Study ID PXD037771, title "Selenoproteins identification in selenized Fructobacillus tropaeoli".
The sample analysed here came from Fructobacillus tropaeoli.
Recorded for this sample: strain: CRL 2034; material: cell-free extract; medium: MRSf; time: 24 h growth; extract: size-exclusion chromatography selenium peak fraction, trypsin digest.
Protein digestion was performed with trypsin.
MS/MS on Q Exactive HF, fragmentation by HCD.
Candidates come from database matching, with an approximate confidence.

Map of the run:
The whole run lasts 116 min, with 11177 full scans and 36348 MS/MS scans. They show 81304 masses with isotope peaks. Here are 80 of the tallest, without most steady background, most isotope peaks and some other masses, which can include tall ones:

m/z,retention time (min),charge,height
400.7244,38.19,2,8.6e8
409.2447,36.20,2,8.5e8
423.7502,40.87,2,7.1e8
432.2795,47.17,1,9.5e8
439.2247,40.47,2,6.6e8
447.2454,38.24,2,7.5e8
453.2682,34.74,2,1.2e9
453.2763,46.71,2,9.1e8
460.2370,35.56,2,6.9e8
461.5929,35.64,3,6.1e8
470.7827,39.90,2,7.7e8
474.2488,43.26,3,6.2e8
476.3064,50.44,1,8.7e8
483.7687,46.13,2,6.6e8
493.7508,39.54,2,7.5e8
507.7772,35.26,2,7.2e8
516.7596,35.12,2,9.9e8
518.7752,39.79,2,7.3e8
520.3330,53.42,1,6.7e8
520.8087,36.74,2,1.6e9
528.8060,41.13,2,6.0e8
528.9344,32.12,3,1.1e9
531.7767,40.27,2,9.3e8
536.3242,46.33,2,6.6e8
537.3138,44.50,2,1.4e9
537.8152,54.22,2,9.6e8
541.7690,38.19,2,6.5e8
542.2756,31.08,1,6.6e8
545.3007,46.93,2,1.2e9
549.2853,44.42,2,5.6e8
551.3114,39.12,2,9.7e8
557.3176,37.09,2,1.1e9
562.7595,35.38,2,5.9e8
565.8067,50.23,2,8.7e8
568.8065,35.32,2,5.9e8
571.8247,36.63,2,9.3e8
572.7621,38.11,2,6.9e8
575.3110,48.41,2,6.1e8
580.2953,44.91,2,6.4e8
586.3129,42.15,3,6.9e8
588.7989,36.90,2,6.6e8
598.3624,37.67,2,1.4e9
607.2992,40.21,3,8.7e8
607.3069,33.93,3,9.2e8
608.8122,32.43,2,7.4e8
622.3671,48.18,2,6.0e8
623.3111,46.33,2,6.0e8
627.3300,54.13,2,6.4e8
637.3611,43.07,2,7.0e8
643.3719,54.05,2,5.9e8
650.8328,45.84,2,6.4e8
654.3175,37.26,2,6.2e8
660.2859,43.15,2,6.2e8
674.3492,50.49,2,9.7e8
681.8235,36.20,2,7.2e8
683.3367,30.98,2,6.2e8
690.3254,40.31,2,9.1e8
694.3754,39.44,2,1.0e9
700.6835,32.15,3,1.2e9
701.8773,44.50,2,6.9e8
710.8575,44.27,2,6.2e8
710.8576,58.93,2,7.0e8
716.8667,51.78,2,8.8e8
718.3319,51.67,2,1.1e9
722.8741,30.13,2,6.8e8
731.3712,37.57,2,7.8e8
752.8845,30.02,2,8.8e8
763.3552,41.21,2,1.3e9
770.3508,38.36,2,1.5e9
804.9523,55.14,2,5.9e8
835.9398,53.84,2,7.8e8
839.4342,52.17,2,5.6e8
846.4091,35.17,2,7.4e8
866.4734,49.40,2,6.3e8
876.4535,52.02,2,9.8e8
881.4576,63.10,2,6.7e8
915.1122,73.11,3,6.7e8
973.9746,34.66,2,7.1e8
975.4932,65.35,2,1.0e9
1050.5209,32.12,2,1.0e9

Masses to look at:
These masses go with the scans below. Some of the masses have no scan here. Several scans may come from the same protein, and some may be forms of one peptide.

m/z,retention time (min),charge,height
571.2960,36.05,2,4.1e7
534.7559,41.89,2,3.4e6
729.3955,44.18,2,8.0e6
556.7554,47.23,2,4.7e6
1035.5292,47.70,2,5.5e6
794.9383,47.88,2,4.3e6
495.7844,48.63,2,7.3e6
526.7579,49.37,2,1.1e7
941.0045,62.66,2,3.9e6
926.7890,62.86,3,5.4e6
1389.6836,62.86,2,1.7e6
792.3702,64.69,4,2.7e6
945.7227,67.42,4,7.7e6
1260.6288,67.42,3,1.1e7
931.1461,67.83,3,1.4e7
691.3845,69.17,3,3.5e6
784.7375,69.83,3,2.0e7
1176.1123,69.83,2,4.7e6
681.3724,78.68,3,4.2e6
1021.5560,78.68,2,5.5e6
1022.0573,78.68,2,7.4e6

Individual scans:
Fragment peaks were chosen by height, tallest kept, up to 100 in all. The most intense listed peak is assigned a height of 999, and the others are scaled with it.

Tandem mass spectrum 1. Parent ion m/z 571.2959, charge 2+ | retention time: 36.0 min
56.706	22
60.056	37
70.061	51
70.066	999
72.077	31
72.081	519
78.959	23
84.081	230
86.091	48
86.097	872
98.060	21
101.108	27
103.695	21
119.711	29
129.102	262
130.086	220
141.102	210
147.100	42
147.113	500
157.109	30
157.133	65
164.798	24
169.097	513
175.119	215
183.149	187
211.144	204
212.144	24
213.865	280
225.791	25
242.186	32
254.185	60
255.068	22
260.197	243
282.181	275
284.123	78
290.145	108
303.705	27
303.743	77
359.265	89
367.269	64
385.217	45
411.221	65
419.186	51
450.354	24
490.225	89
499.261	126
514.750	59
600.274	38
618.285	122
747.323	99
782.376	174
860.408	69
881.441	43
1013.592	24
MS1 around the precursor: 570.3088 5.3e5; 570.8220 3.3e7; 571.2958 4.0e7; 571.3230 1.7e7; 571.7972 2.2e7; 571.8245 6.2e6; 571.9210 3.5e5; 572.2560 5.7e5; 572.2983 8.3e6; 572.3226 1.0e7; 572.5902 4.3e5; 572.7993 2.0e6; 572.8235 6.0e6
Peaks accounted for:
m/z 70.07: P immonium
m/z 86.10: L/I immonium
m/z 169.10: int PA
m/z 282.18: b(3)
m/z 175.12: y(1)
m/z 141.10: int PA-28
m/z 211.14: b(2)
m/z 183.15: a(2)
m/z 618.29: y(5)
m/z 290.15: y(2)
m/z 747.32: y(6)
m/z 490.23: y(4)
m/z 860.41: y(7)
m/z 411.22: int PAIE
m/z 254.19: a(3)
m/z 514.75: y(9)(2+)
m/z 419.19: y(3)
m/z 600.27: y(5)-18
m/z 157.11: y(1)-18
ID: LPAIEQAEDR 99%
From: Carbamoyl phosphate synthase large chain (carB, A0ABM9MYW1)
Probable second peptide in the scan: RVENPADVLK (2+, m/z 570.82): y(1) 147.11, y(2) 260.20, y(3) 359.27, b(3) 385.22, b(4) 499.26, b(7) 782.38, b(8) 881.44

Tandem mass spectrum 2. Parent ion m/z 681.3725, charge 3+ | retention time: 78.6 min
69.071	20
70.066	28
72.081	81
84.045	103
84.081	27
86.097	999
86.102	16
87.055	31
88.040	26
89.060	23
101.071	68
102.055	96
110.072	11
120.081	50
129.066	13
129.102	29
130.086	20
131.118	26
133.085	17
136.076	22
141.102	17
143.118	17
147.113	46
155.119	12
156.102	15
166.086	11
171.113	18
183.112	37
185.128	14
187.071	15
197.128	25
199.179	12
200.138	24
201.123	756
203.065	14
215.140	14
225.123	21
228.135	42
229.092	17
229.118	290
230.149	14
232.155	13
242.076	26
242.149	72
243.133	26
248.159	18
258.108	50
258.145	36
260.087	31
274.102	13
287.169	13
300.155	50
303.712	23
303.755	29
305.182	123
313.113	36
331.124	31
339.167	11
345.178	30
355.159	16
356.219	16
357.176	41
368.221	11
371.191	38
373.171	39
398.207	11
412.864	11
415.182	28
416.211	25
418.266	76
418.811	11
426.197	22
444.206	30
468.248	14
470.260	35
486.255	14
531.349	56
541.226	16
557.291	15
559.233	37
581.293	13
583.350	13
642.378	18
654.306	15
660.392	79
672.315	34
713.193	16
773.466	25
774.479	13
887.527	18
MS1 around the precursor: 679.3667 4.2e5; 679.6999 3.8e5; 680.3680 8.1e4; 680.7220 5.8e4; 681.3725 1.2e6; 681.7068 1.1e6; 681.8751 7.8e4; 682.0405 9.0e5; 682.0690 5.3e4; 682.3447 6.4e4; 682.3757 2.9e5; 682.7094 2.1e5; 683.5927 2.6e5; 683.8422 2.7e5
Peaks accounted for:
m/z 86.10: L/I immonium
m/z 201.12: a(2)
m/z 229.12: b(2)
m/z 305.18: y(3)
m/z 84.05: E-18 immonium
m/z 102.06: E immonium
m/z 660.39: y(6)
m/z 418.27: y(4)
m/z 242.15: int LQ
m/z 101.07: Q immonium
m/z 531.35: y(5)
m/z 258.11: int QE
m/z 300.16: b(3)
m/z 147.11: y(1)
m/z 228.14: int LN
m/z 357.18: int ELN
m/z 373.17: int DSGI
m/z 371.19: int LQE
m/z 559.23: b(6)
m/z 258.15: int SGI
m/z 470.26: int ELNI
m/z 672.32: b(7)
m/z 260.09: int DSG
m/z 331.12: int ADSG
m/z 87.06: N immonium
m/z 129.10: y(1)-18
m/z 415.18: b(4)
m/z 84.08: K-17 immonium
m/z 88.04: a(1)
m/z 243.13: int EL
m/z 242.08: int DSG-18
m/z 773.47: y(7)
m/z 200.14: int LN-28
m/z 225.12: int EL-18
m/z 130.09: y(1)-17
m/z 171.11: int GI
m/z 642.38: y(6)-18
m/z 887.53: y(8)
m/z 248.16: y(2)
m/z 143.12: int GI-28
m/z 541.23: b(6)-18
m/z 356.22: int IEL
m/z 187.07: int AD
m/z 654.31: b(7)-18
m/z 215.14: int EL-28
m/z 203.07: int DS
m/z 230.15: y(2)-18
m/z 185.13: int LA
m/z 274.10: int ADS
m/z 287.17: y(3)-18
m/z 339.17: int ELN-18
ID: DLADSGILQELNIELLGTK 99%
From: Carbamoyl phosphate synthase large chain (carB, A0ABM9MYW1)

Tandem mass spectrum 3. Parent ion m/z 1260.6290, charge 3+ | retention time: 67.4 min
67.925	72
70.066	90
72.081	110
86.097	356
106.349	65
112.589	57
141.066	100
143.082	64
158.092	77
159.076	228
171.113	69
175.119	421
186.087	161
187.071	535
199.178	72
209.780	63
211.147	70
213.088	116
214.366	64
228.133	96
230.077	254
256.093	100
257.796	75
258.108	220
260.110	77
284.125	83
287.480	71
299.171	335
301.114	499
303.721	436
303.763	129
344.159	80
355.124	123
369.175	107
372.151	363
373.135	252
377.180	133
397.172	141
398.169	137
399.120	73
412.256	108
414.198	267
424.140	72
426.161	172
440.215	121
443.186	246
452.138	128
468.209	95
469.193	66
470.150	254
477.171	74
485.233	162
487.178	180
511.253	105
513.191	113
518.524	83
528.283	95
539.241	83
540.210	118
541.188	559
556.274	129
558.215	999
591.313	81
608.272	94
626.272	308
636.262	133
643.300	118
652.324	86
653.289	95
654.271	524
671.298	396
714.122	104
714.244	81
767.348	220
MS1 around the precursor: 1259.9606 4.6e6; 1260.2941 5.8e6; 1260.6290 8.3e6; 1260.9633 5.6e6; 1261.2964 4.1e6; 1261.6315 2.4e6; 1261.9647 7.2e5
Peaks accounted for:
m/z 558.22: b(6)
m/z 541.19: b(6)-17
m/z 187.07: b(2)
m/z 654.27: b(7)-17
m/z 301.11: int ADN
m/z 175.12: y(1)
m/z 671.30: b(7)
m/z 372.15: int AADN
m/z 86.10: L/I immonium
m/z 299.17: int NAL
m/z 414.20: int DNAL
m/z 230.08: int DN
m/z 470.15: b(5)-17
m/z 373.14: b(4)
m/z 159.08: a(2)
m/z 258.11: b(3)
m/z 487.18: b(5)
m/z 186.09: int NA
m/z 377.18: y(3)
m/z 355.12: b(4)-18
m/z 440.22: int NIDP
m/z 643.30: a(7)
m/z 213.09: int DP
m/z 72.08: V immonium
m/z 412.26: int NALI
m/z 369.18: int DPVG
m/z 228.13: int NI
m/z 653.29: b(7)-18
m/z 70.07: P immonium
m/z 591.31: y(5)
m/z 158.09: y(1)-17
m/z 171.11: int VA
m/z 143.08: int AA
ID: DAADNALIVAGMENIDPVGVHTGDSIVVSPTQTLSDR with an M+2 precursor 90%
From: Carbamoyl phosphate synthase large chain (carB, A0ABM9MYW1)

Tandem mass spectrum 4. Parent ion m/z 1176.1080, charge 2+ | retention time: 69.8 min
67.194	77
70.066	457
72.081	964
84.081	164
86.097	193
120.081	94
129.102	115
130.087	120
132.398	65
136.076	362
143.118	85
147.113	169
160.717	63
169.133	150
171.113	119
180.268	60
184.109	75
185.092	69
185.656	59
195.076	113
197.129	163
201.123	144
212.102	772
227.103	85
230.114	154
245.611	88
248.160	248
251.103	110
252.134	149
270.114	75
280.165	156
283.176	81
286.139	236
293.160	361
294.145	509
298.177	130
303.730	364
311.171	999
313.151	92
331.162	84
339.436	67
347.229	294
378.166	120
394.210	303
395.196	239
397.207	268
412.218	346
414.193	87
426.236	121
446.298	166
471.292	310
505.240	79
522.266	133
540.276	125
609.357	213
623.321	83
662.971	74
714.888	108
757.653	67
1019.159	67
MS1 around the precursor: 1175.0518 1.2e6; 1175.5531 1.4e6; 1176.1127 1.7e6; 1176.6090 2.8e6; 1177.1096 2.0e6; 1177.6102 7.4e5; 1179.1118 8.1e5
Peaks accounted for:
m/z 311.17: b(3)
m/z 72.08: V immonium
m/z 212.10: b(2)
m/z 294.15: b(3)-17
m/z 70.07: P immonium
m/z 136.08: Y immonium
m/z 293.16: b(3)-18
m/z 412.22: b(4)
m/z 394.21: b(4)-18
m/z 347.23: y(3)
m/z 397.21: int PALD
m/z 248.16: y(2)
m/z 395.20: b(4)-17
m/z 609.36: y(5)
m/z 86.10: L/I immonium
m/z 147.11: y(1)
m/z 446.30: y(4)
m/z 84.08: K-17 immonium
m/z 197.13: int PV
m/z 280.17: int PVT-18
m/z 230.11: int TQ
m/z 169.13: int PV-28
m/z 201.12: int VT
m/z 522.27: b(5)-18
m/z 298.18: int PVT
m/z 540.28: b(5)
m/z 426.24: int PVTQ
m/z 378.17: int DYV
m/z 130.09: y(1)-17
m/z 129.10: y(1)-18
m/z 195.08: b(2)-17
m/z 120.08: F immonium
m/z 313.15: int TQT-18
m/z 227.10: int EP
m/z 331.16: int TQT
m/z 283.18: a(3)
m/z 184.11: a(2)
ID: NPVTQTTWAAFEPALDYVVTK 90%
From: Carbamoyl phosphate synthase large chain (carB, A0ABM9MYW1)

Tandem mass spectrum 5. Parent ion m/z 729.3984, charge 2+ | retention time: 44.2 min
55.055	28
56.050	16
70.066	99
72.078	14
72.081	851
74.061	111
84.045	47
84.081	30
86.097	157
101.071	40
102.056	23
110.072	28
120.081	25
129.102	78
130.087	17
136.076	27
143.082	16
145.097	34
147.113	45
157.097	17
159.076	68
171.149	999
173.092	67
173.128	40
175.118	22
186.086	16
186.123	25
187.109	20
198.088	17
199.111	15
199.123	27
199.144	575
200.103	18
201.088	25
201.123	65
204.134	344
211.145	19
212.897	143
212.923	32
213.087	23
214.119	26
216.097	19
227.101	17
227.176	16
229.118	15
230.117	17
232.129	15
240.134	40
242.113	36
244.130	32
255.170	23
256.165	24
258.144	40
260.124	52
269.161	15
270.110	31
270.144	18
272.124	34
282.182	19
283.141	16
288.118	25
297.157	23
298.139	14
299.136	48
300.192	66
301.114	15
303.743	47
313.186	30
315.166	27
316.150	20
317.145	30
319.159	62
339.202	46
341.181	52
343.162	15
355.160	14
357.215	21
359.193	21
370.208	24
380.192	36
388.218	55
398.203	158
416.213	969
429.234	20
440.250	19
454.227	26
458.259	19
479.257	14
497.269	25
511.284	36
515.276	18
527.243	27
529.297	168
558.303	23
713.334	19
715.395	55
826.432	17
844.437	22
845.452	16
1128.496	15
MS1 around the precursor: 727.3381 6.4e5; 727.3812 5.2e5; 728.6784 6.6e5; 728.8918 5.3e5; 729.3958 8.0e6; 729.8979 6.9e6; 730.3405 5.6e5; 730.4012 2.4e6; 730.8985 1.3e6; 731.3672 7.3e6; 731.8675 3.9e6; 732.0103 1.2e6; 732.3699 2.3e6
Peaks accounted for:
m/z 171.15: a(2)
m/z 416.21: y(4)
m/z 72.08: V immonium
m/z 199.14: b(2)
m/z 204.13: y(2)
m/z 529.30: y(5)
m/z 398.20: y(4)-18
m/z 86.10: L/I immonium
m/z 74.06: T immonium
m/z 70.07: P immonium
m/z 129.10: y(1)-18
m/z 159.08: int TG
m/z 300.19: b(3)
m/z 201.12: int VT
m/z 319.16: y(3)
m/z 715.40: y(7)
m/z 260.12: int TGT
m/z 84.05: E-18 immonium
m/z 339.20: b(4)-18
m/z 147.11: y(1)
m/z 258.14: int VTG
m/z 240.13: int VTG-18
m/z 173.13: int VT-28
m/z 242.11: int TGT-18
m/z 511.28: y(5)-18
m/z 270.11: int PDG
m/z 84.08: K-17 immonium
m/z 317.15: int TGTG
m/z 315.17: int GTGV
m/z 497.27: b(6)-18
m/z 186.12: y(2)-18
m/z 213.09: int PD
m/z 102.06: E immonium
m/z 844.44: y(8)
m/z 359.19: int VTGT
m/z 357.22: b(4)
m/z 429.23: int ESVL
m/z 187.11: y(2)-17
m/z 316.15: int VES
m/z 440.25: b(5)-18
m/z 216.10: int GTG
m/z 282.18: b(3)-18
m/z 211.15: int LP
m/z 458.26: b(5)
m/z 515.28: b(6)
m/z 826.43: y(8)-18
m/z 198.09: int GTG-18
m/z 130.09: y(1)-17
m/z 157.10: int GV
m/z 229.12: int VE
m/z 298.14: int VES-18
ID: VVTGTGVESVLPDGK 99%
From: Contains a TPM-fold domain (YgcG) (R53137_KAKDMLNK_00780, A0ABN9YRC9)

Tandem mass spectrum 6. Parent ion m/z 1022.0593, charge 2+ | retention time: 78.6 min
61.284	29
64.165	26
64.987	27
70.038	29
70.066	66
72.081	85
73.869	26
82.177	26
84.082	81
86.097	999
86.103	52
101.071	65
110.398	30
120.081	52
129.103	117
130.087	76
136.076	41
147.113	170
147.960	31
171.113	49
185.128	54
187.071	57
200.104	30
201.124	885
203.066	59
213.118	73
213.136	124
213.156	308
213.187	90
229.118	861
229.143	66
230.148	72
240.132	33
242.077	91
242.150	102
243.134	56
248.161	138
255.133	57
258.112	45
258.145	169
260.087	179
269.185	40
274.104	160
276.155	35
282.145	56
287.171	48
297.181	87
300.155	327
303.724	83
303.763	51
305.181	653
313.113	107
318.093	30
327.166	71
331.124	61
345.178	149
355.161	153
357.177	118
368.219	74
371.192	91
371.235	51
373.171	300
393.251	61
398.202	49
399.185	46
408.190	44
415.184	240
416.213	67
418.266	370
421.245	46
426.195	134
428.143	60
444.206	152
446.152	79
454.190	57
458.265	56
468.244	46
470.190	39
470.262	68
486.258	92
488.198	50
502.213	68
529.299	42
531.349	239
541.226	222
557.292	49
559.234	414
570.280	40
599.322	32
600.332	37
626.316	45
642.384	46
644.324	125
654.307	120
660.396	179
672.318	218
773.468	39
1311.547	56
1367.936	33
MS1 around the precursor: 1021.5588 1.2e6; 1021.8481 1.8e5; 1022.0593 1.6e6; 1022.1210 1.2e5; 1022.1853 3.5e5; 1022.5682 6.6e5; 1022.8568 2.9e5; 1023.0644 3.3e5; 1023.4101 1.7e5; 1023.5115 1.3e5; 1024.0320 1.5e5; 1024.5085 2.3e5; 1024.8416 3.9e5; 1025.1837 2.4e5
Peaks accounted for:
m/z 86.10: L/I immonium
m/z 201.12: a(2)
m/z 229.12: b(2)
m/z 305.18: y(3)
m/z 559.23: b(6)
m/z 418.27: y(4)
m/z 300.16: b(3)
m/z 373.17: int DSGI
m/z 415.18: b(4)
m/z 531.35: y(5)
m/z 541.23: b(6)-18
m/z 672.32: b(7)
m/z 660.40: y(6)
m/z 260.09: int DSG
m/z 147.11: y(1)
m/z 258.15: int SGI
m/z 274.10: int ADS
m/z 248.16: y(2)
m/z 644.32: a(7)
m/z 654.31: b(7)-18
m/z 357.18: int ELN
m/z 129.10: y(1)-18
m/z 242.15: int LQ
m/z 242.08: int DSG-18
m/z 371.19: int LQE
m/z 84.08: K-17 immonium
m/z 130.09: y(1)-17
m/z 230.15: y(2)-18
m/z 470.26: int ELNI
m/z 502.21: b(5)
m/z 101.07: Q immonium
m/z 331.12: int ADSG
m/z 203.07: int DS
m/z 187.07: int AD
m/z 282.15: b(3)-18
m/z 243.13: int EL
m/z 185.13: int LA
m/z 171.11: int GI
m/z 287.17: y(3)-18
m/z 642.38: y(6)-18
m/z 773.47: y(7)
m/z 240.13: int SGI-18
ID: DLADSGILQELNIELLGTK with an M+1 precursor 98%
From: Carbamoyl phosphate synthase large chain (carB, A0ABM9MYW1)

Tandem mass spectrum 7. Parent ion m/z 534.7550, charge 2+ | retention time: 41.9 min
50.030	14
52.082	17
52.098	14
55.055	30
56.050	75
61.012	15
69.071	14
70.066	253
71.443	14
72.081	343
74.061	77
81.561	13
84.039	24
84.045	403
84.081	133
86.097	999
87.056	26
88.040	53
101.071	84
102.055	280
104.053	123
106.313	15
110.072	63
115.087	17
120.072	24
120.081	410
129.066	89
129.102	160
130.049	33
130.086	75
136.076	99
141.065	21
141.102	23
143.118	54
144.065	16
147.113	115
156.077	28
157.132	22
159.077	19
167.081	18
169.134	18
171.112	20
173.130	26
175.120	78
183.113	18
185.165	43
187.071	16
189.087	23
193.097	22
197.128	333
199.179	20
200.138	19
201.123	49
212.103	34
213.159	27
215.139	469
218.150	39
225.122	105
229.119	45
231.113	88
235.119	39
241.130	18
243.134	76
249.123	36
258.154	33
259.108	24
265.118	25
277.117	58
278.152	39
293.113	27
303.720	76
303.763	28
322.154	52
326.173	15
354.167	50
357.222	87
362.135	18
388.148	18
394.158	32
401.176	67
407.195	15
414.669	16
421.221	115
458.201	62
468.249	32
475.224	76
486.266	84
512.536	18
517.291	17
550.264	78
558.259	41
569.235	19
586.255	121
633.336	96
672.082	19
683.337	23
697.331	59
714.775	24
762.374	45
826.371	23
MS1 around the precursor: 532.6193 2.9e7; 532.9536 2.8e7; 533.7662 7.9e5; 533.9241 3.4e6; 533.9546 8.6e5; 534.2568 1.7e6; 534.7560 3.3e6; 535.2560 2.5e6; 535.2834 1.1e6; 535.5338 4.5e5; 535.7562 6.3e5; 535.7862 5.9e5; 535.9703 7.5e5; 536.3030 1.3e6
Peaks accounted for:
m/z 86.10: L/I immonium
m/z 215.14: a(2)
m/z 120.08: F immonium
m/z 84.05: E-18 immonium
m/z 72.08: V immonium
m/z 102.06: a(1)
m/z 104.05: M immonium
m/z 421.22: y(3)
m/z 225.12: b(2)-18
m/z 633.34: y(5)-64
m/z 357.22: y(3)-64
m/z 486.27: y(4)-64
m/z 550.26: y(4)
m/z 175.12: y(1)
m/z 243.13: b(2)
m/z 697.33: y(5)
m/z 277.12: int EF
m/z 322.15: y(2)
m/z 354.17: b(3)-18
m/z 201.12: int EV-28
m/z 762.37: y(6)-64
m/z 229.12: int EV
m/z 249.12: int EF-28
m/z 258.15: y(2)-64
m/z 259.11: int EF-18
m/z 826.37: y(6)
ID: EIEFEVM(ox)R 99%
From: Carbamoyl phosphate synthase large chain (carB, A0ABM9MYW1)

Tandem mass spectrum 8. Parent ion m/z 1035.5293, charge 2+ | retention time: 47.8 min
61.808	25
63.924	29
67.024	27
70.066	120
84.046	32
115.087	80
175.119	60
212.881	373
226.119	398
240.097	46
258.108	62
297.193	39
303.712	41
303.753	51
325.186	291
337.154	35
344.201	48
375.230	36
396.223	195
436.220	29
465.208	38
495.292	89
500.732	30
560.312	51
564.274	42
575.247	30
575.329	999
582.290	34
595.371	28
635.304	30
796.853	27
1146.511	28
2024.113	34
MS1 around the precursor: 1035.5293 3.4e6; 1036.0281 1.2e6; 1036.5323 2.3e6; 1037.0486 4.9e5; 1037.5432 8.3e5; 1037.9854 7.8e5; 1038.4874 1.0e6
Peaks accounted for:
m/z 70.07: P immonium
m/z 258.11: b(2)
m/z 175.12: y(1)
m/z 560.31: y(5)
m/z 240.10: b(2)-18
m/z 564.27: b(5)-18
m/z 465.21: b(4)-18
m/z 375.23: y(3)
m/z 337.15: b(3)-18
m/z 582.29: b(5)
m/z 84.05: E-18 immonium
m/z 635.30: b(6)-18
ID: EQPQVAVLTVDNTDGQSIR 90%
From: Contains a TPM-fold domain (YgcG) (R53137_KAKDMLNK_00780, A0ABN9YRC9)

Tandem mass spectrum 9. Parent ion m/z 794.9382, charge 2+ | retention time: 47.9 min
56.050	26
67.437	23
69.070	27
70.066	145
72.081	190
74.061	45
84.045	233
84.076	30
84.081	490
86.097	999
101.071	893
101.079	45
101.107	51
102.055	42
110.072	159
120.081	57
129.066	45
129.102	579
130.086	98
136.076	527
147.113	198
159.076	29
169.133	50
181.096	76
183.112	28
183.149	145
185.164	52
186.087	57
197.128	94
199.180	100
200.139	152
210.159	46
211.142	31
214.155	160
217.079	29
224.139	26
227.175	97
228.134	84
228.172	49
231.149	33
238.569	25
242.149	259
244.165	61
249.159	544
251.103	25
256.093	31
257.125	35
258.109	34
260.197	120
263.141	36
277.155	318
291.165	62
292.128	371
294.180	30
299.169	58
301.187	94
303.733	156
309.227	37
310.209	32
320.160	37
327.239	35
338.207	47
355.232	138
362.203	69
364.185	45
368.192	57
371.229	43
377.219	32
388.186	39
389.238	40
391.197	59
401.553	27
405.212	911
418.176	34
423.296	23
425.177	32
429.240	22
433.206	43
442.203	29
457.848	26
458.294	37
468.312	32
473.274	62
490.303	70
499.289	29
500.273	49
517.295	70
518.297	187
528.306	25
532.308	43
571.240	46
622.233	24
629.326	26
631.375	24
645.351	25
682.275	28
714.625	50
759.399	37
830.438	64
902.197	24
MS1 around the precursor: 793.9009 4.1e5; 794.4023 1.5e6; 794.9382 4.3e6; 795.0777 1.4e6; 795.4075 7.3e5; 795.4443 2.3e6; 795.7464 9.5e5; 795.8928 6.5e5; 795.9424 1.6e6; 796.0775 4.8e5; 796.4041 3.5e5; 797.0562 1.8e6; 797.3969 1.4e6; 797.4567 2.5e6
Peaks accounted for:
m/z 86.10: L/I immonium
m/z 405.21: b(3)
m/z 101.07: Q immonium
m/z 129.10: y(1)-18
m/z 249.16: a(2)
m/z 136.08: Y immonium
m/z 84.08: K-17 immonium
m/z 277.16: b(2)
m/z 84.05: E-18 immonium
m/z 147.11: y(1)
m/z 518.30: b(4)
m/z 355.23: int QLL
m/z 260.20: y(2)
m/z 130.09: y(1)-17
m/z 490.30: a(4)
m/z 517.30: y(4)
m/z 830.44: y(7)
m/z 101.11: K immonium
m/z 500.27: y(4)-17
m/z 371.23: y(3)-18
m/z 102.06: E immonium
m/z 389.24: y(3)
m/z 388.19: b(3)-17
m/z 759.40: y(6)
m/z 377.22: a(3)
m/z 499.29: y(4)-18
m/z 442.20: int QANQ
m/z 645.35: y(5)
m/z 631.38: b(5)
ID: IYQLLQANQQELK 99%
From: Contains a TPM-fold domain (YgcG) (R53137_KAKDMLNK_00780, A0ABN9YRC9)

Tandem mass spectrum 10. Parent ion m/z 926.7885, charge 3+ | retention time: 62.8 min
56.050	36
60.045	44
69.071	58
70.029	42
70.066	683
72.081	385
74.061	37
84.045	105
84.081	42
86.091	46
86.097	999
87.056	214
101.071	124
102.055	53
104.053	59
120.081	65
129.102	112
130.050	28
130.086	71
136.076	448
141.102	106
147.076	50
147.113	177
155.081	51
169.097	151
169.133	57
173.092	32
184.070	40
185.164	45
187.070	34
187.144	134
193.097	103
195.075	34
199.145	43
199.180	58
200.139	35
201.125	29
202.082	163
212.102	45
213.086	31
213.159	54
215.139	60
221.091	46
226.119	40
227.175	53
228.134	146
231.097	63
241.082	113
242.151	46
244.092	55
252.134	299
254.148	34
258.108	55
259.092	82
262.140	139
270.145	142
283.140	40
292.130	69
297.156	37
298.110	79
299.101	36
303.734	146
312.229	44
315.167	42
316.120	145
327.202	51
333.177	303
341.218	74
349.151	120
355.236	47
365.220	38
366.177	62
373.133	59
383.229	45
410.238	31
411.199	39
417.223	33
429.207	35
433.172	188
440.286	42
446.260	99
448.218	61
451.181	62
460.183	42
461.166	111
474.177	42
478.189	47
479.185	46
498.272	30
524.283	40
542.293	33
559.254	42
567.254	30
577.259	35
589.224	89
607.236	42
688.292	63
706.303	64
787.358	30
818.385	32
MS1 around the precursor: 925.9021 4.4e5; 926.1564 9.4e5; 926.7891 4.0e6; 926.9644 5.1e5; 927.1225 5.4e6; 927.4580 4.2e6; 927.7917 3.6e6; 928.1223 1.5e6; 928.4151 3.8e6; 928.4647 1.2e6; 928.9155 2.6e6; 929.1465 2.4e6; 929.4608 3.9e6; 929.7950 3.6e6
Peaks accounted for:
m/z 86.10: L/I immonium
m/z 70.07: P immonium
m/z 136.08: Y immonium
m/z 72.08: V immonium
m/z 333.18: y(3)
m/z 252.13: int PAT-18
m/z 87.06: N immonium
m/z 147.11: y(1)
m/z 202.08: int NS
m/z 169.10: int PA
m/z 228.13: int QV
m/z 270.15: int PAT
m/z 262.14: y(2)
m/z 187.14: int TI-28
m/z 101.07: Q immonium
m/z 349.15: int GYQ
m/z 241.08: b(2)-18
m/z 129.10: y(1)-18
m/z 461.17: b(4)-18
m/z 141.10: int PA-28
m/z 84.05: E-18 immonium
m/z 193.10: int GY-28
m/z 446.26: y(4)
m/z 589.22: b(5)-18
m/z 259.09: b(2)
m/z 341.22: int LIN
m/z 130.09: y(1)-17
m/z 292.13: int YQ
m/z 706.30: b(6)
m/z 231.10: a(2)
m/z 688.29: b(6)-18
m/z 451.18: a(4)
m/z 448.22: int GYQV
m/z 215.14: int TI
m/z 373.13: int DQE
m/z 104.05: M immonium
m/z 199.18: int LI-28
m/z 258.11: int QE
m/z 244.09: int DQ
m/z 213.16: int VL
m/z 102.06: a(1)
m/z 227.18: int LI
m/z 327.20: int QVV
m/z 155.08: int AT-18
m/z 479.19: b(4)
m/z 221.09: int GY
m/z 212.10: int NP
m/z 383.23: int PATI
m/z 185.16: int VL-28
m/z 60.05: S immonium
m/z 312.23: int VVL
m/z 199.15: int VV
m/z 84.08: K-17 immonium
m/z 440.29: int QVVL
m/z 315.17: y(3)-18
m/z 607.24: b(5)
m/z 283.14: int NPA
m/z 184.07: int NS-18
m/z 74.06: y(1)(2+)
m/z 429.21: int INSN
m/z 200.14: int QV-28
m/z 187.07: int EG
m/z 818.39: y(7)
m/z 173.09: int AT
m/z 787.36: b(7)-18
ID: EEGYQVVLINSNPATIMTDQEIADK 90%
From: Carbamoyl phosphate synthase large chain (carB, A0ABM9MYW1)

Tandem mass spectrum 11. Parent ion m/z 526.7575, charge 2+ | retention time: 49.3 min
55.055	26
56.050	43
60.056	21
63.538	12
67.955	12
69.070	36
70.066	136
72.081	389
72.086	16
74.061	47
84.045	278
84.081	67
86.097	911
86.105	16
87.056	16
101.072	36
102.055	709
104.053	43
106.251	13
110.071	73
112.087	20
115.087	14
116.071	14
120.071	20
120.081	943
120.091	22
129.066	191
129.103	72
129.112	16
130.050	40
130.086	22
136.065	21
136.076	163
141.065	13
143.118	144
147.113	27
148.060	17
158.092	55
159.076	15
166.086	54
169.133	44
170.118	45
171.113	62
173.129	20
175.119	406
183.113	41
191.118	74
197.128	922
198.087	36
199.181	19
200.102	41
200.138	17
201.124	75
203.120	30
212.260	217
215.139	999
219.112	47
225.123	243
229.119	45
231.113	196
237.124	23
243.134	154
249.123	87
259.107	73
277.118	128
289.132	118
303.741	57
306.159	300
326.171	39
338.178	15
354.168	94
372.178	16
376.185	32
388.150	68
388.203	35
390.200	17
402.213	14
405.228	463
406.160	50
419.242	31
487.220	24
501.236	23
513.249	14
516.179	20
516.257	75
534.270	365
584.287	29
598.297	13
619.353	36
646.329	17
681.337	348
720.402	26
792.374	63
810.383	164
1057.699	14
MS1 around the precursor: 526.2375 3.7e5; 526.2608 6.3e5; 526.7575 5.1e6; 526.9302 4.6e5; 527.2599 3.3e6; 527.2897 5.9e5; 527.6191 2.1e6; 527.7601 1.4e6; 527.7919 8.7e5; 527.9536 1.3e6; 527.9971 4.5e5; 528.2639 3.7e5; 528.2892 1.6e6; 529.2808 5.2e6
Compared with scan 7, the neutral mass is about 15.99 Da lighter. Shared peaks include scan 7's b(2) and y(1). Moved by the same mass: scan 7's y(2) to 306.16, y(3) to 405.23, y(4) to 534.27, y(5) to 681.34, y(6) to 810.38.
Peaks accounted for:
m/z 215.14: a(2)
m/z 120.08: F immonium
m/z 86.10: L/I immonium
m/z 102.06: a(1)
m/z 405.23: y(3)
m/z 175.12: y(1)
m/z 72.08: V immonium
m/z 534.27: y(4)
m/z 681.34: y(5)
m/z 306.16: y(2)
m/z 84.05: E-18 immonium
m/z 225.12: b(2)-18
m/z 810.38: y(6)
m/z 243.13: b(2)
m/z 277.12: int EF
m/z 289.13: y(2)-17
m/z 354.17: b(3)-18
m/z 249.12: int EF-28
m/z 201.12: int EV-28
m/z 516.26: y(4)-18
m/z 259.11: int EF-18
m/z 388.15: int EFE-18
m/z 792.37: y(6)-18
m/z 158.09: y(1)-17
m/z 406.16: int EFE
m/z 229.12: int EV
m/z 104.05: M immonium
m/z 388.20: y(3)-17
m/z 376.19: int FEV
m/z 501.24: b(4)-18
m/z 112.09: R-17 immonium
m/z 390.20: int IEF
m/z 129.11: R immonium
m/z 372.18: b(3)
ID: EIEFEVMR 99%
From: Carbamoyl phosphate synthase large chain (carB, A0ABM9MYW1)

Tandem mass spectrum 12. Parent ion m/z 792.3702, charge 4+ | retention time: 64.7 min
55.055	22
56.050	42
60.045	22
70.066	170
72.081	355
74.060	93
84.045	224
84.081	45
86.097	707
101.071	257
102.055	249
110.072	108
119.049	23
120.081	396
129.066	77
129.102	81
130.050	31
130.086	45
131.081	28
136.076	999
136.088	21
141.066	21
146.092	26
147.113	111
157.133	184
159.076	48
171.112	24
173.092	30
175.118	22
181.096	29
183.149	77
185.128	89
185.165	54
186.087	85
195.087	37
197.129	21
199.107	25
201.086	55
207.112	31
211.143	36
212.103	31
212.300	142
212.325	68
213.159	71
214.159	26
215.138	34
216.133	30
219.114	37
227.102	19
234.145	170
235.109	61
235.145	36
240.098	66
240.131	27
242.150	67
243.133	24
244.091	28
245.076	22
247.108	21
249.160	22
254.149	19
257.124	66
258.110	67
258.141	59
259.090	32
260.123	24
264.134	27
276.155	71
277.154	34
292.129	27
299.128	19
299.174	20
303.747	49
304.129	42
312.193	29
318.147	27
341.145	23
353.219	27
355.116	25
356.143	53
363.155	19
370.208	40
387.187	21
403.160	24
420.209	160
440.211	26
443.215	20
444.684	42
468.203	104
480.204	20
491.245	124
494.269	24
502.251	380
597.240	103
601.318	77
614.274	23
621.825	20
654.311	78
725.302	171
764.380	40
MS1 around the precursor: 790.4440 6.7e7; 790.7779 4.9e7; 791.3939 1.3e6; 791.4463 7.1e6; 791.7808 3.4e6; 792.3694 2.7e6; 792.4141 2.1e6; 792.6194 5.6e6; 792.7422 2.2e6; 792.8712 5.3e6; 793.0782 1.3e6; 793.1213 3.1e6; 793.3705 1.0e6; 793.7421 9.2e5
Peaks accounted for: none made
ID: no confident match

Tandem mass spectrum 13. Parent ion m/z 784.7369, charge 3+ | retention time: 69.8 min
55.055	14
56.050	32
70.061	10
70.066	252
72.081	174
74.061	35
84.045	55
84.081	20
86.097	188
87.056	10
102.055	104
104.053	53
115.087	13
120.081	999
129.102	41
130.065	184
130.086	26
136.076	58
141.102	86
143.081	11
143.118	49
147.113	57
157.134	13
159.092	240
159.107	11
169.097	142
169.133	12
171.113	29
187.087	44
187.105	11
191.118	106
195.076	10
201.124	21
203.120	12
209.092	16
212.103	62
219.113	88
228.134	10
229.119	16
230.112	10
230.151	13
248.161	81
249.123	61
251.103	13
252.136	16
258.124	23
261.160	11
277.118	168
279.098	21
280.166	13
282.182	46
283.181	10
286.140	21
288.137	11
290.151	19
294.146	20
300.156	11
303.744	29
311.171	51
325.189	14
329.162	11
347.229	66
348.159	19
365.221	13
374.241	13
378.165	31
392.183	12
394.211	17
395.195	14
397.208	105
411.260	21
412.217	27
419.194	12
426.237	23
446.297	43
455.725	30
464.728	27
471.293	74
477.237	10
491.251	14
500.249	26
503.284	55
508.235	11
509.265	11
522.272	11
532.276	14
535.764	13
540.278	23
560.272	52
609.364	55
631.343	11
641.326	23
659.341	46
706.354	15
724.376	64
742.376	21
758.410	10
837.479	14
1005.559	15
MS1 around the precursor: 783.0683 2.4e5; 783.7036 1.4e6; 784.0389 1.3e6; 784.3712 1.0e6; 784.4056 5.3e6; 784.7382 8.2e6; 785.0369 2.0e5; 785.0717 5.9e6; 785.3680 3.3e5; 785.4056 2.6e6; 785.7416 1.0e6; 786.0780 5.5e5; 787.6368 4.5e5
Peaks accounted for:
m/z 120.08: F immonium
m/z 70.07: P immonium
m/z 159.09: W immonium
m/z 86.10: L/I immonium
m/z 72.08: V immonium
m/z 277.12: int FE
m/z 169.10: int PA
m/z 191.12: int AF-28
m/z 397.21: int PALD
m/z 102.06: E immonium
m/z 219.11: int AF
m/z 141.10: int PA-28
m/z 248.16: y(2)
m/z 347.23: y(3)
m/z 212.10: b(2)
m/z 249.12: int FE-28
m/z 136.08: Y immonium
m/z 147.11: y(1)
m/z 84.05: E-18 immonium
m/z 609.36: y(5)
m/z 503.28: y(9)(2+)
m/z 560.27: int PALDY
m/z 311.17: b(3)
m/z 659.34: int PALDYV
m/z 282.18: int PAL
m/z 446.30: y(4)
m/z 129.10: y(1)-18
m/z 74.06: y(1)(2+)
m/z 378.17: int DYV
m/z 412.22: b(4)
m/z 130.09: y(1)-17
m/z 426.24: int PVTQ
m/z 540.28: b(5)
m/z 258.12: int WA
m/z 641.33: b(6)
m/z 742.38: b(7)
m/z 201.12: int VT
m/z 279.10: int DY
m/z 84.08: K-17 immonium
m/z 294.15: b(3)-17
m/z 348.16: int AFE
m/z 290.15: int AAF
m/z 394.21: b(4)-18
m/z 229.12: int LD
m/z 1005.56: y(9)
m/z 491.25: int LDYV
m/z 837.48: y(7)
m/z 395.20: b(4)-17
m/z 251.10: int DY-28
m/z 115.09: int AA-28
m/z 230.15: y(2)-18
m/z 419.19: int AAFE
m/z 392.18: int LDY
m/z 329.16: int WAA
m/z 143.08: int AA
m/z 288.14: int TW
m/z 522.27: b(5)-18
m/z 300.16: int ALD
m/z 230.11: int TQ
m/z 87.06: a(1)
m/z 283.18: a(3)
m/z 477.24: int DYVV
m/z 195.08: b(2)-17
ID: NPVTQTTWAAFEPALDYVVTK with an M+1 precursor 99%
From: Carbamoyl phosphate synthase large chain (carB, A0ABM9MYW1)

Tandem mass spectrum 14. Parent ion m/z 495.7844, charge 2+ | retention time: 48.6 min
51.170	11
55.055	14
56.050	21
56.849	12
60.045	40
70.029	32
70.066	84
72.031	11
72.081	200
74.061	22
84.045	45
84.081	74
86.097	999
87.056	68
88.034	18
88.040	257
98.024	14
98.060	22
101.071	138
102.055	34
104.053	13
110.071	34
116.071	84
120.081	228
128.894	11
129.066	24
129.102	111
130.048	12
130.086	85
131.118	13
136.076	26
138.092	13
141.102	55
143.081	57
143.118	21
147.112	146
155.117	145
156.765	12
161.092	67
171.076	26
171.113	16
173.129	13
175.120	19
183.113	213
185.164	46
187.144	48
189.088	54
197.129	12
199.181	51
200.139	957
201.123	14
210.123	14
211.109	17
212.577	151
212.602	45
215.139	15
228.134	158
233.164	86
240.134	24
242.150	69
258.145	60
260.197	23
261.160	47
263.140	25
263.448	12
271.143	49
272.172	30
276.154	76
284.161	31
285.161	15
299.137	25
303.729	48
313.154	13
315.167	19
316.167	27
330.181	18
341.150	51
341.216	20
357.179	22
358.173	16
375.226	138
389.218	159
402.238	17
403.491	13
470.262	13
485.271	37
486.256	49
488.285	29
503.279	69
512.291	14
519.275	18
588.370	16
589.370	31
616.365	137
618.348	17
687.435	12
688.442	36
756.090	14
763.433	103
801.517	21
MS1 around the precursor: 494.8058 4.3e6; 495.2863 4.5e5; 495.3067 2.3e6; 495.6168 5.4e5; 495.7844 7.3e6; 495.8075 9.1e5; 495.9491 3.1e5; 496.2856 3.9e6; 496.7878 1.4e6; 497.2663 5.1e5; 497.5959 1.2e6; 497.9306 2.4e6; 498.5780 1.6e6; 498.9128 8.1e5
Peaks accounted for:
m/z 86.10: L/I immonium
m/z 200.14: a(2)
m/z 120.08: F immonium
m/z 72.08: V immonium
m/z 389.22: int FLQ
m/z 228.13: b(2)
m/z 147.11: y(1)
m/z 375.23: y(3)
m/z 101.07: Q immonium
m/z 616.37: y(5)
m/z 129.10: y(1)-18
m/z 763.43: y(6)
m/z 233.16: int LF-28
m/z 130.09: y(1)-17
m/z 276.15: y(2)
m/z 84.08: K-17 immonium
m/z 242.15: int LQ
m/z 503.28: y(4)
m/z 87.06: a(1)
m/z 258.15: y(2)-18
m/z 486.26: y(4)-17
m/z 261.16: int LF
m/z 84.05: E-18 immonium
m/z 485.27: y(4)-18
m/z 102.06: E immonium
m/z 488.29: b(4)
m/z 341.22: int LQV
m/z 211.11: b(2)-17
m/z 358.17: b(3)-17
m/z 210.12: b(2)-18
m/z 470.26: int LQVE
ID: NLFLQVEK 99%
From: Contains a TPM-fold domain (YgcG) (R53137_KAKDMLNK_00780, A0ABN9YRC9)

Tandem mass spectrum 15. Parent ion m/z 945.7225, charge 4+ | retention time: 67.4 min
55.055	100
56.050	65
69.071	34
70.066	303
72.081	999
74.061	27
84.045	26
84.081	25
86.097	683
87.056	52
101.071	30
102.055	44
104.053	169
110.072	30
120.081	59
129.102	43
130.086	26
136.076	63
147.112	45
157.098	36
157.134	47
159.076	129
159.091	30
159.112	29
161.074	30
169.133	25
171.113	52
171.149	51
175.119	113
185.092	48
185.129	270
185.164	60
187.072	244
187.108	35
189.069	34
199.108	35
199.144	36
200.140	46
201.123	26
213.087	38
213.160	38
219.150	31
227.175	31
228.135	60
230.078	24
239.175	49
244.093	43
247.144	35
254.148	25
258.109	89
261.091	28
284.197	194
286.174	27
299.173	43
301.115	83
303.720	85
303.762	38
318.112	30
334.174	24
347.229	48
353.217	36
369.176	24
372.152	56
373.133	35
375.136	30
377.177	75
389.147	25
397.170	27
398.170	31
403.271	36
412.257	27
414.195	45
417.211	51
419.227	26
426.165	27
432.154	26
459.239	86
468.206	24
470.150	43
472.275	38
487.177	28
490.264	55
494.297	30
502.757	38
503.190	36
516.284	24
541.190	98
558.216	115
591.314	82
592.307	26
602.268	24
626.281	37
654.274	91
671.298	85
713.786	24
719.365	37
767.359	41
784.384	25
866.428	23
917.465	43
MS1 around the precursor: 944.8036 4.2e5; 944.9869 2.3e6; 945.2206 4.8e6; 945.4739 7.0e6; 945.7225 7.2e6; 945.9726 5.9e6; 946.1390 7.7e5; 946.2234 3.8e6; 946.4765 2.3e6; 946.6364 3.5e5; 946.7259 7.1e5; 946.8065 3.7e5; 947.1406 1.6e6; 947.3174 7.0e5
Peaks accounted for:
m/z 72.08: V immonium
m/z 86.10: L/I immonium
m/z 70.07: P immonium
m/z 185.13: int AL
m/z 187.07: b(2)
m/z 284.20: int IVA
m/z 104.05: M immonium
m/z 159.08: a(2)
m/z 558.22: b(6)
m/z 175.12: y(1)
m/z 541.19: b(6)-17
m/z 654.27: b(7)-17
m/z 258.11: b(3)
m/z 459.24: y(8)(2+)
m/z 671.30: b(7)
m/z 301.12: int ADN
m/z 591.31: y(5)
m/z 377.18: y(3)
m/z 228.14: int NI
m/z 185.16: int IV-28
m/z 372.15: int AADN
m/z 490.26: y(4)
m/z 87.06: N immonium
m/z 171.11: int VA
m/z 171.15: int VV-28
m/z 185.09: int SP
m/z 157.13: int AL-28
m/z 200.14: int NI-28
m/z 414.20: int DNAL
m/z 102.06: E immonium
m/z 244.09: int EN
m/z 917.47: y(8)
m/z 129.10: int VG-28
m/z 299.17: int NAL
m/z 470.15: b(5)-17
m/z 767.36: b(8)-17
m/z 213.09: int DP
m/z 502.76: y(9)(2+)
m/z 213.16: int IV
m/z 719.37: y(6)
m/z 157.10: int VG
m/z 353.22: int PVGV
m/z 199.14: int VV
m/z 199.11: int PT
m/z 187.11: int VS
m/z 373.13: b(4)
m/z 189.07: int GM
m/z 227.18: int LI
m/z 161.07: int GM-28
m/z 101.07: Q immonium
m/z 318.11: int GME
m/z 110.07: H immonium
m/z 375.14: int MEN
m/z 159.11: int VS-28
m/z 487.18: b(5)
m/z 261.09: int ME
m/z 286.17: int VVS
m/z 412.26: int NALI
m/z 74.06: T immonium
m/z 84.05: E-18 immonium
m/z 432.15: int GMEN
m/z 201.12: int SI
m/z 389.15: int AGME
m/z 784.38: b(8)
m/z 254.15: int PVG
m/z 230.08: int DN
m/z 369.18: int DPVG
m/z 866.43: b(9)-17
ID: DAADNALIVAGMENIDPVGVHTGDSIVVSPTQTLSDR with an M+2 precursor 90%
From: Carbamoyl phosphate synthase large chain (carB, A0ABM9MYW1)

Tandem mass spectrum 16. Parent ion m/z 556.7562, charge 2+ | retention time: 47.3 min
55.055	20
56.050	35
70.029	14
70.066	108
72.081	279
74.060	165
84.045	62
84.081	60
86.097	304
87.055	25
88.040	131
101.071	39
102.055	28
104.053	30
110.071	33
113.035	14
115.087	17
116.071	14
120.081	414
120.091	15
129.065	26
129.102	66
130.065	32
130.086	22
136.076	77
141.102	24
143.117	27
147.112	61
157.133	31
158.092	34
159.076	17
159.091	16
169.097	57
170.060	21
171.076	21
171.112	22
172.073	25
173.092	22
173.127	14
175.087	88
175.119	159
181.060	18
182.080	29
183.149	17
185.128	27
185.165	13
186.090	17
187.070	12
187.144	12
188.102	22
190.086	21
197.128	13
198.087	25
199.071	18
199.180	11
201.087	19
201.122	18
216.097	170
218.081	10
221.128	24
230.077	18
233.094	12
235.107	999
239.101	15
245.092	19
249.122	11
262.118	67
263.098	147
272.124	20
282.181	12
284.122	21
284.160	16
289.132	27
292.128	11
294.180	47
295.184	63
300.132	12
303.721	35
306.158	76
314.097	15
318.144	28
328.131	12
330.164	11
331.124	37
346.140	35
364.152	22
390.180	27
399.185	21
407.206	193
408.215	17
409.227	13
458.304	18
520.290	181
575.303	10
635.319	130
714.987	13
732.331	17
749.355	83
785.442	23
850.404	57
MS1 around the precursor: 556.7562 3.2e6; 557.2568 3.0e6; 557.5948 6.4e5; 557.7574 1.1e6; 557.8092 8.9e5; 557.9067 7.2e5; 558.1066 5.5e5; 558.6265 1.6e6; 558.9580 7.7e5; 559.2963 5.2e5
Peaks accounted for:
m/z 235.11: a(2)
m/z 120.08: F immonium
m/z 86.10: L/I immonium
m/z 407.21: y(3)
m/z 520.29: y(4)
m/z 216.10: int TN
m/z 74.06: T immonium
m/z 175.12: y(1)
m/z 263.10: b(2)
m/z 88.04: a(1)
m/z 635.32: y(5)
m/z 749.36: y(6)
m/z 306.16: y(2)
m/z 850.40: y(7)
m/z 331.12: int TND
m/z 346.14: b(3)-18
m/z 158.09: y(1)-17
m/z 104.05: M immonium
m/z 289.13: y(2)-17
m/z 390.18: y(3)-17
m/z 87.06: N immonium
m/z 198.09: int TN-18
m/z 221.13: int FT-28
m/z 188.10: int TN-28
m/z 364.15: b(3)
m/z 245.09: b(2)-18
m/z 230.08: int ND
m/z 732.33: y(6)-17
m/z 233.09: int TM
m/z 249.12: int FT
m/z 330.16: int DLT
ID: DFTNDLTMR 99%
From: Contains a TPM-fold domain (YgcG) (R53137_KAKDMLNK_00780, A0ABN9YRC9)

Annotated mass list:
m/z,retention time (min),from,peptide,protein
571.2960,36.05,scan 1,LPAIEQAEDR,carB
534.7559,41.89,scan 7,EIEFEVM(ox)R,carB
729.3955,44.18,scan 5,VVTGTGVESVLPDGK,Contains a TPM-fold domain (YgcG) (A0ABN9YRC9)
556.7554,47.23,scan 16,DFTNDLTMR,Contains a TPM-fold domain (YgcG) (A0ABN9YRC9)
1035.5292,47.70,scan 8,EQPQVAVLTVDNTDGQSIR,Contains a TPM-fold domain (YgcG) (A0ABN9YRC9)
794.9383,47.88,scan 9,IYQLLQANQQELK,Contains a TPM-fold domain (YgcG) (A0ABN9YRC9)
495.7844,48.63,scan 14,NLFLQVEK,Contains a TPM-fold domain (YgcG) (A0ABN9YRC9)
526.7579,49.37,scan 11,EIEFEVMR,carB
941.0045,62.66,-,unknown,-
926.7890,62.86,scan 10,EEGYQVVLINSNPATIMTDQEIADK,carB
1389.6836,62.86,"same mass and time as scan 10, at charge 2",EEGYQVVLINSNPATIMTDQEIADK,carB
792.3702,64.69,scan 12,unknown,-
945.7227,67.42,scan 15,DAADNALIVAGMENIDPVGVHTGDSIVVSPTQTLSDR with an M+2 precursor,carB
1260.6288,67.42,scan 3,DAADNALIVAGMENIDPVGVHTGDSIVVSPTQTLSDR with an M+2 precursor,carB
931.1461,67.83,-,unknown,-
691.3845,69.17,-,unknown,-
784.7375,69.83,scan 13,NPVTQTTWAAFEPALDYVVTK with an M+1 precursor,carB
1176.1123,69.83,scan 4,NPVTQTTWAAFEPALDYVVTK,carB
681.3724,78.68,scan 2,DLADSGILQELNIELLGTK,carB
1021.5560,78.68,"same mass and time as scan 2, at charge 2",DLADSGILQELNIELLGTK,carB
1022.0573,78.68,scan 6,DLADSGILQELNIELLGTK with an M+1 precursor,carB

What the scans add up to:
- Scans 1, 2, 3, 4, 6, 7, 10, 11, 13 and 15: 6 peptides of Carbamoyl phosphate synthase large chain (carB, A0ABM9MYW1). These scans cover residues 39-63, 101-129, 215-259 and 336-356 of its 1056 residues.
- Scans 5, 8, 9, 14 and 16: 5 peptides of Contains a TPM-fold domain (YgcG) (R53137_KAKDMLNK_00780, A0ABN9YRC9). These scans cover residues 71-98, 127-154 and 167-174 of its 316 residues.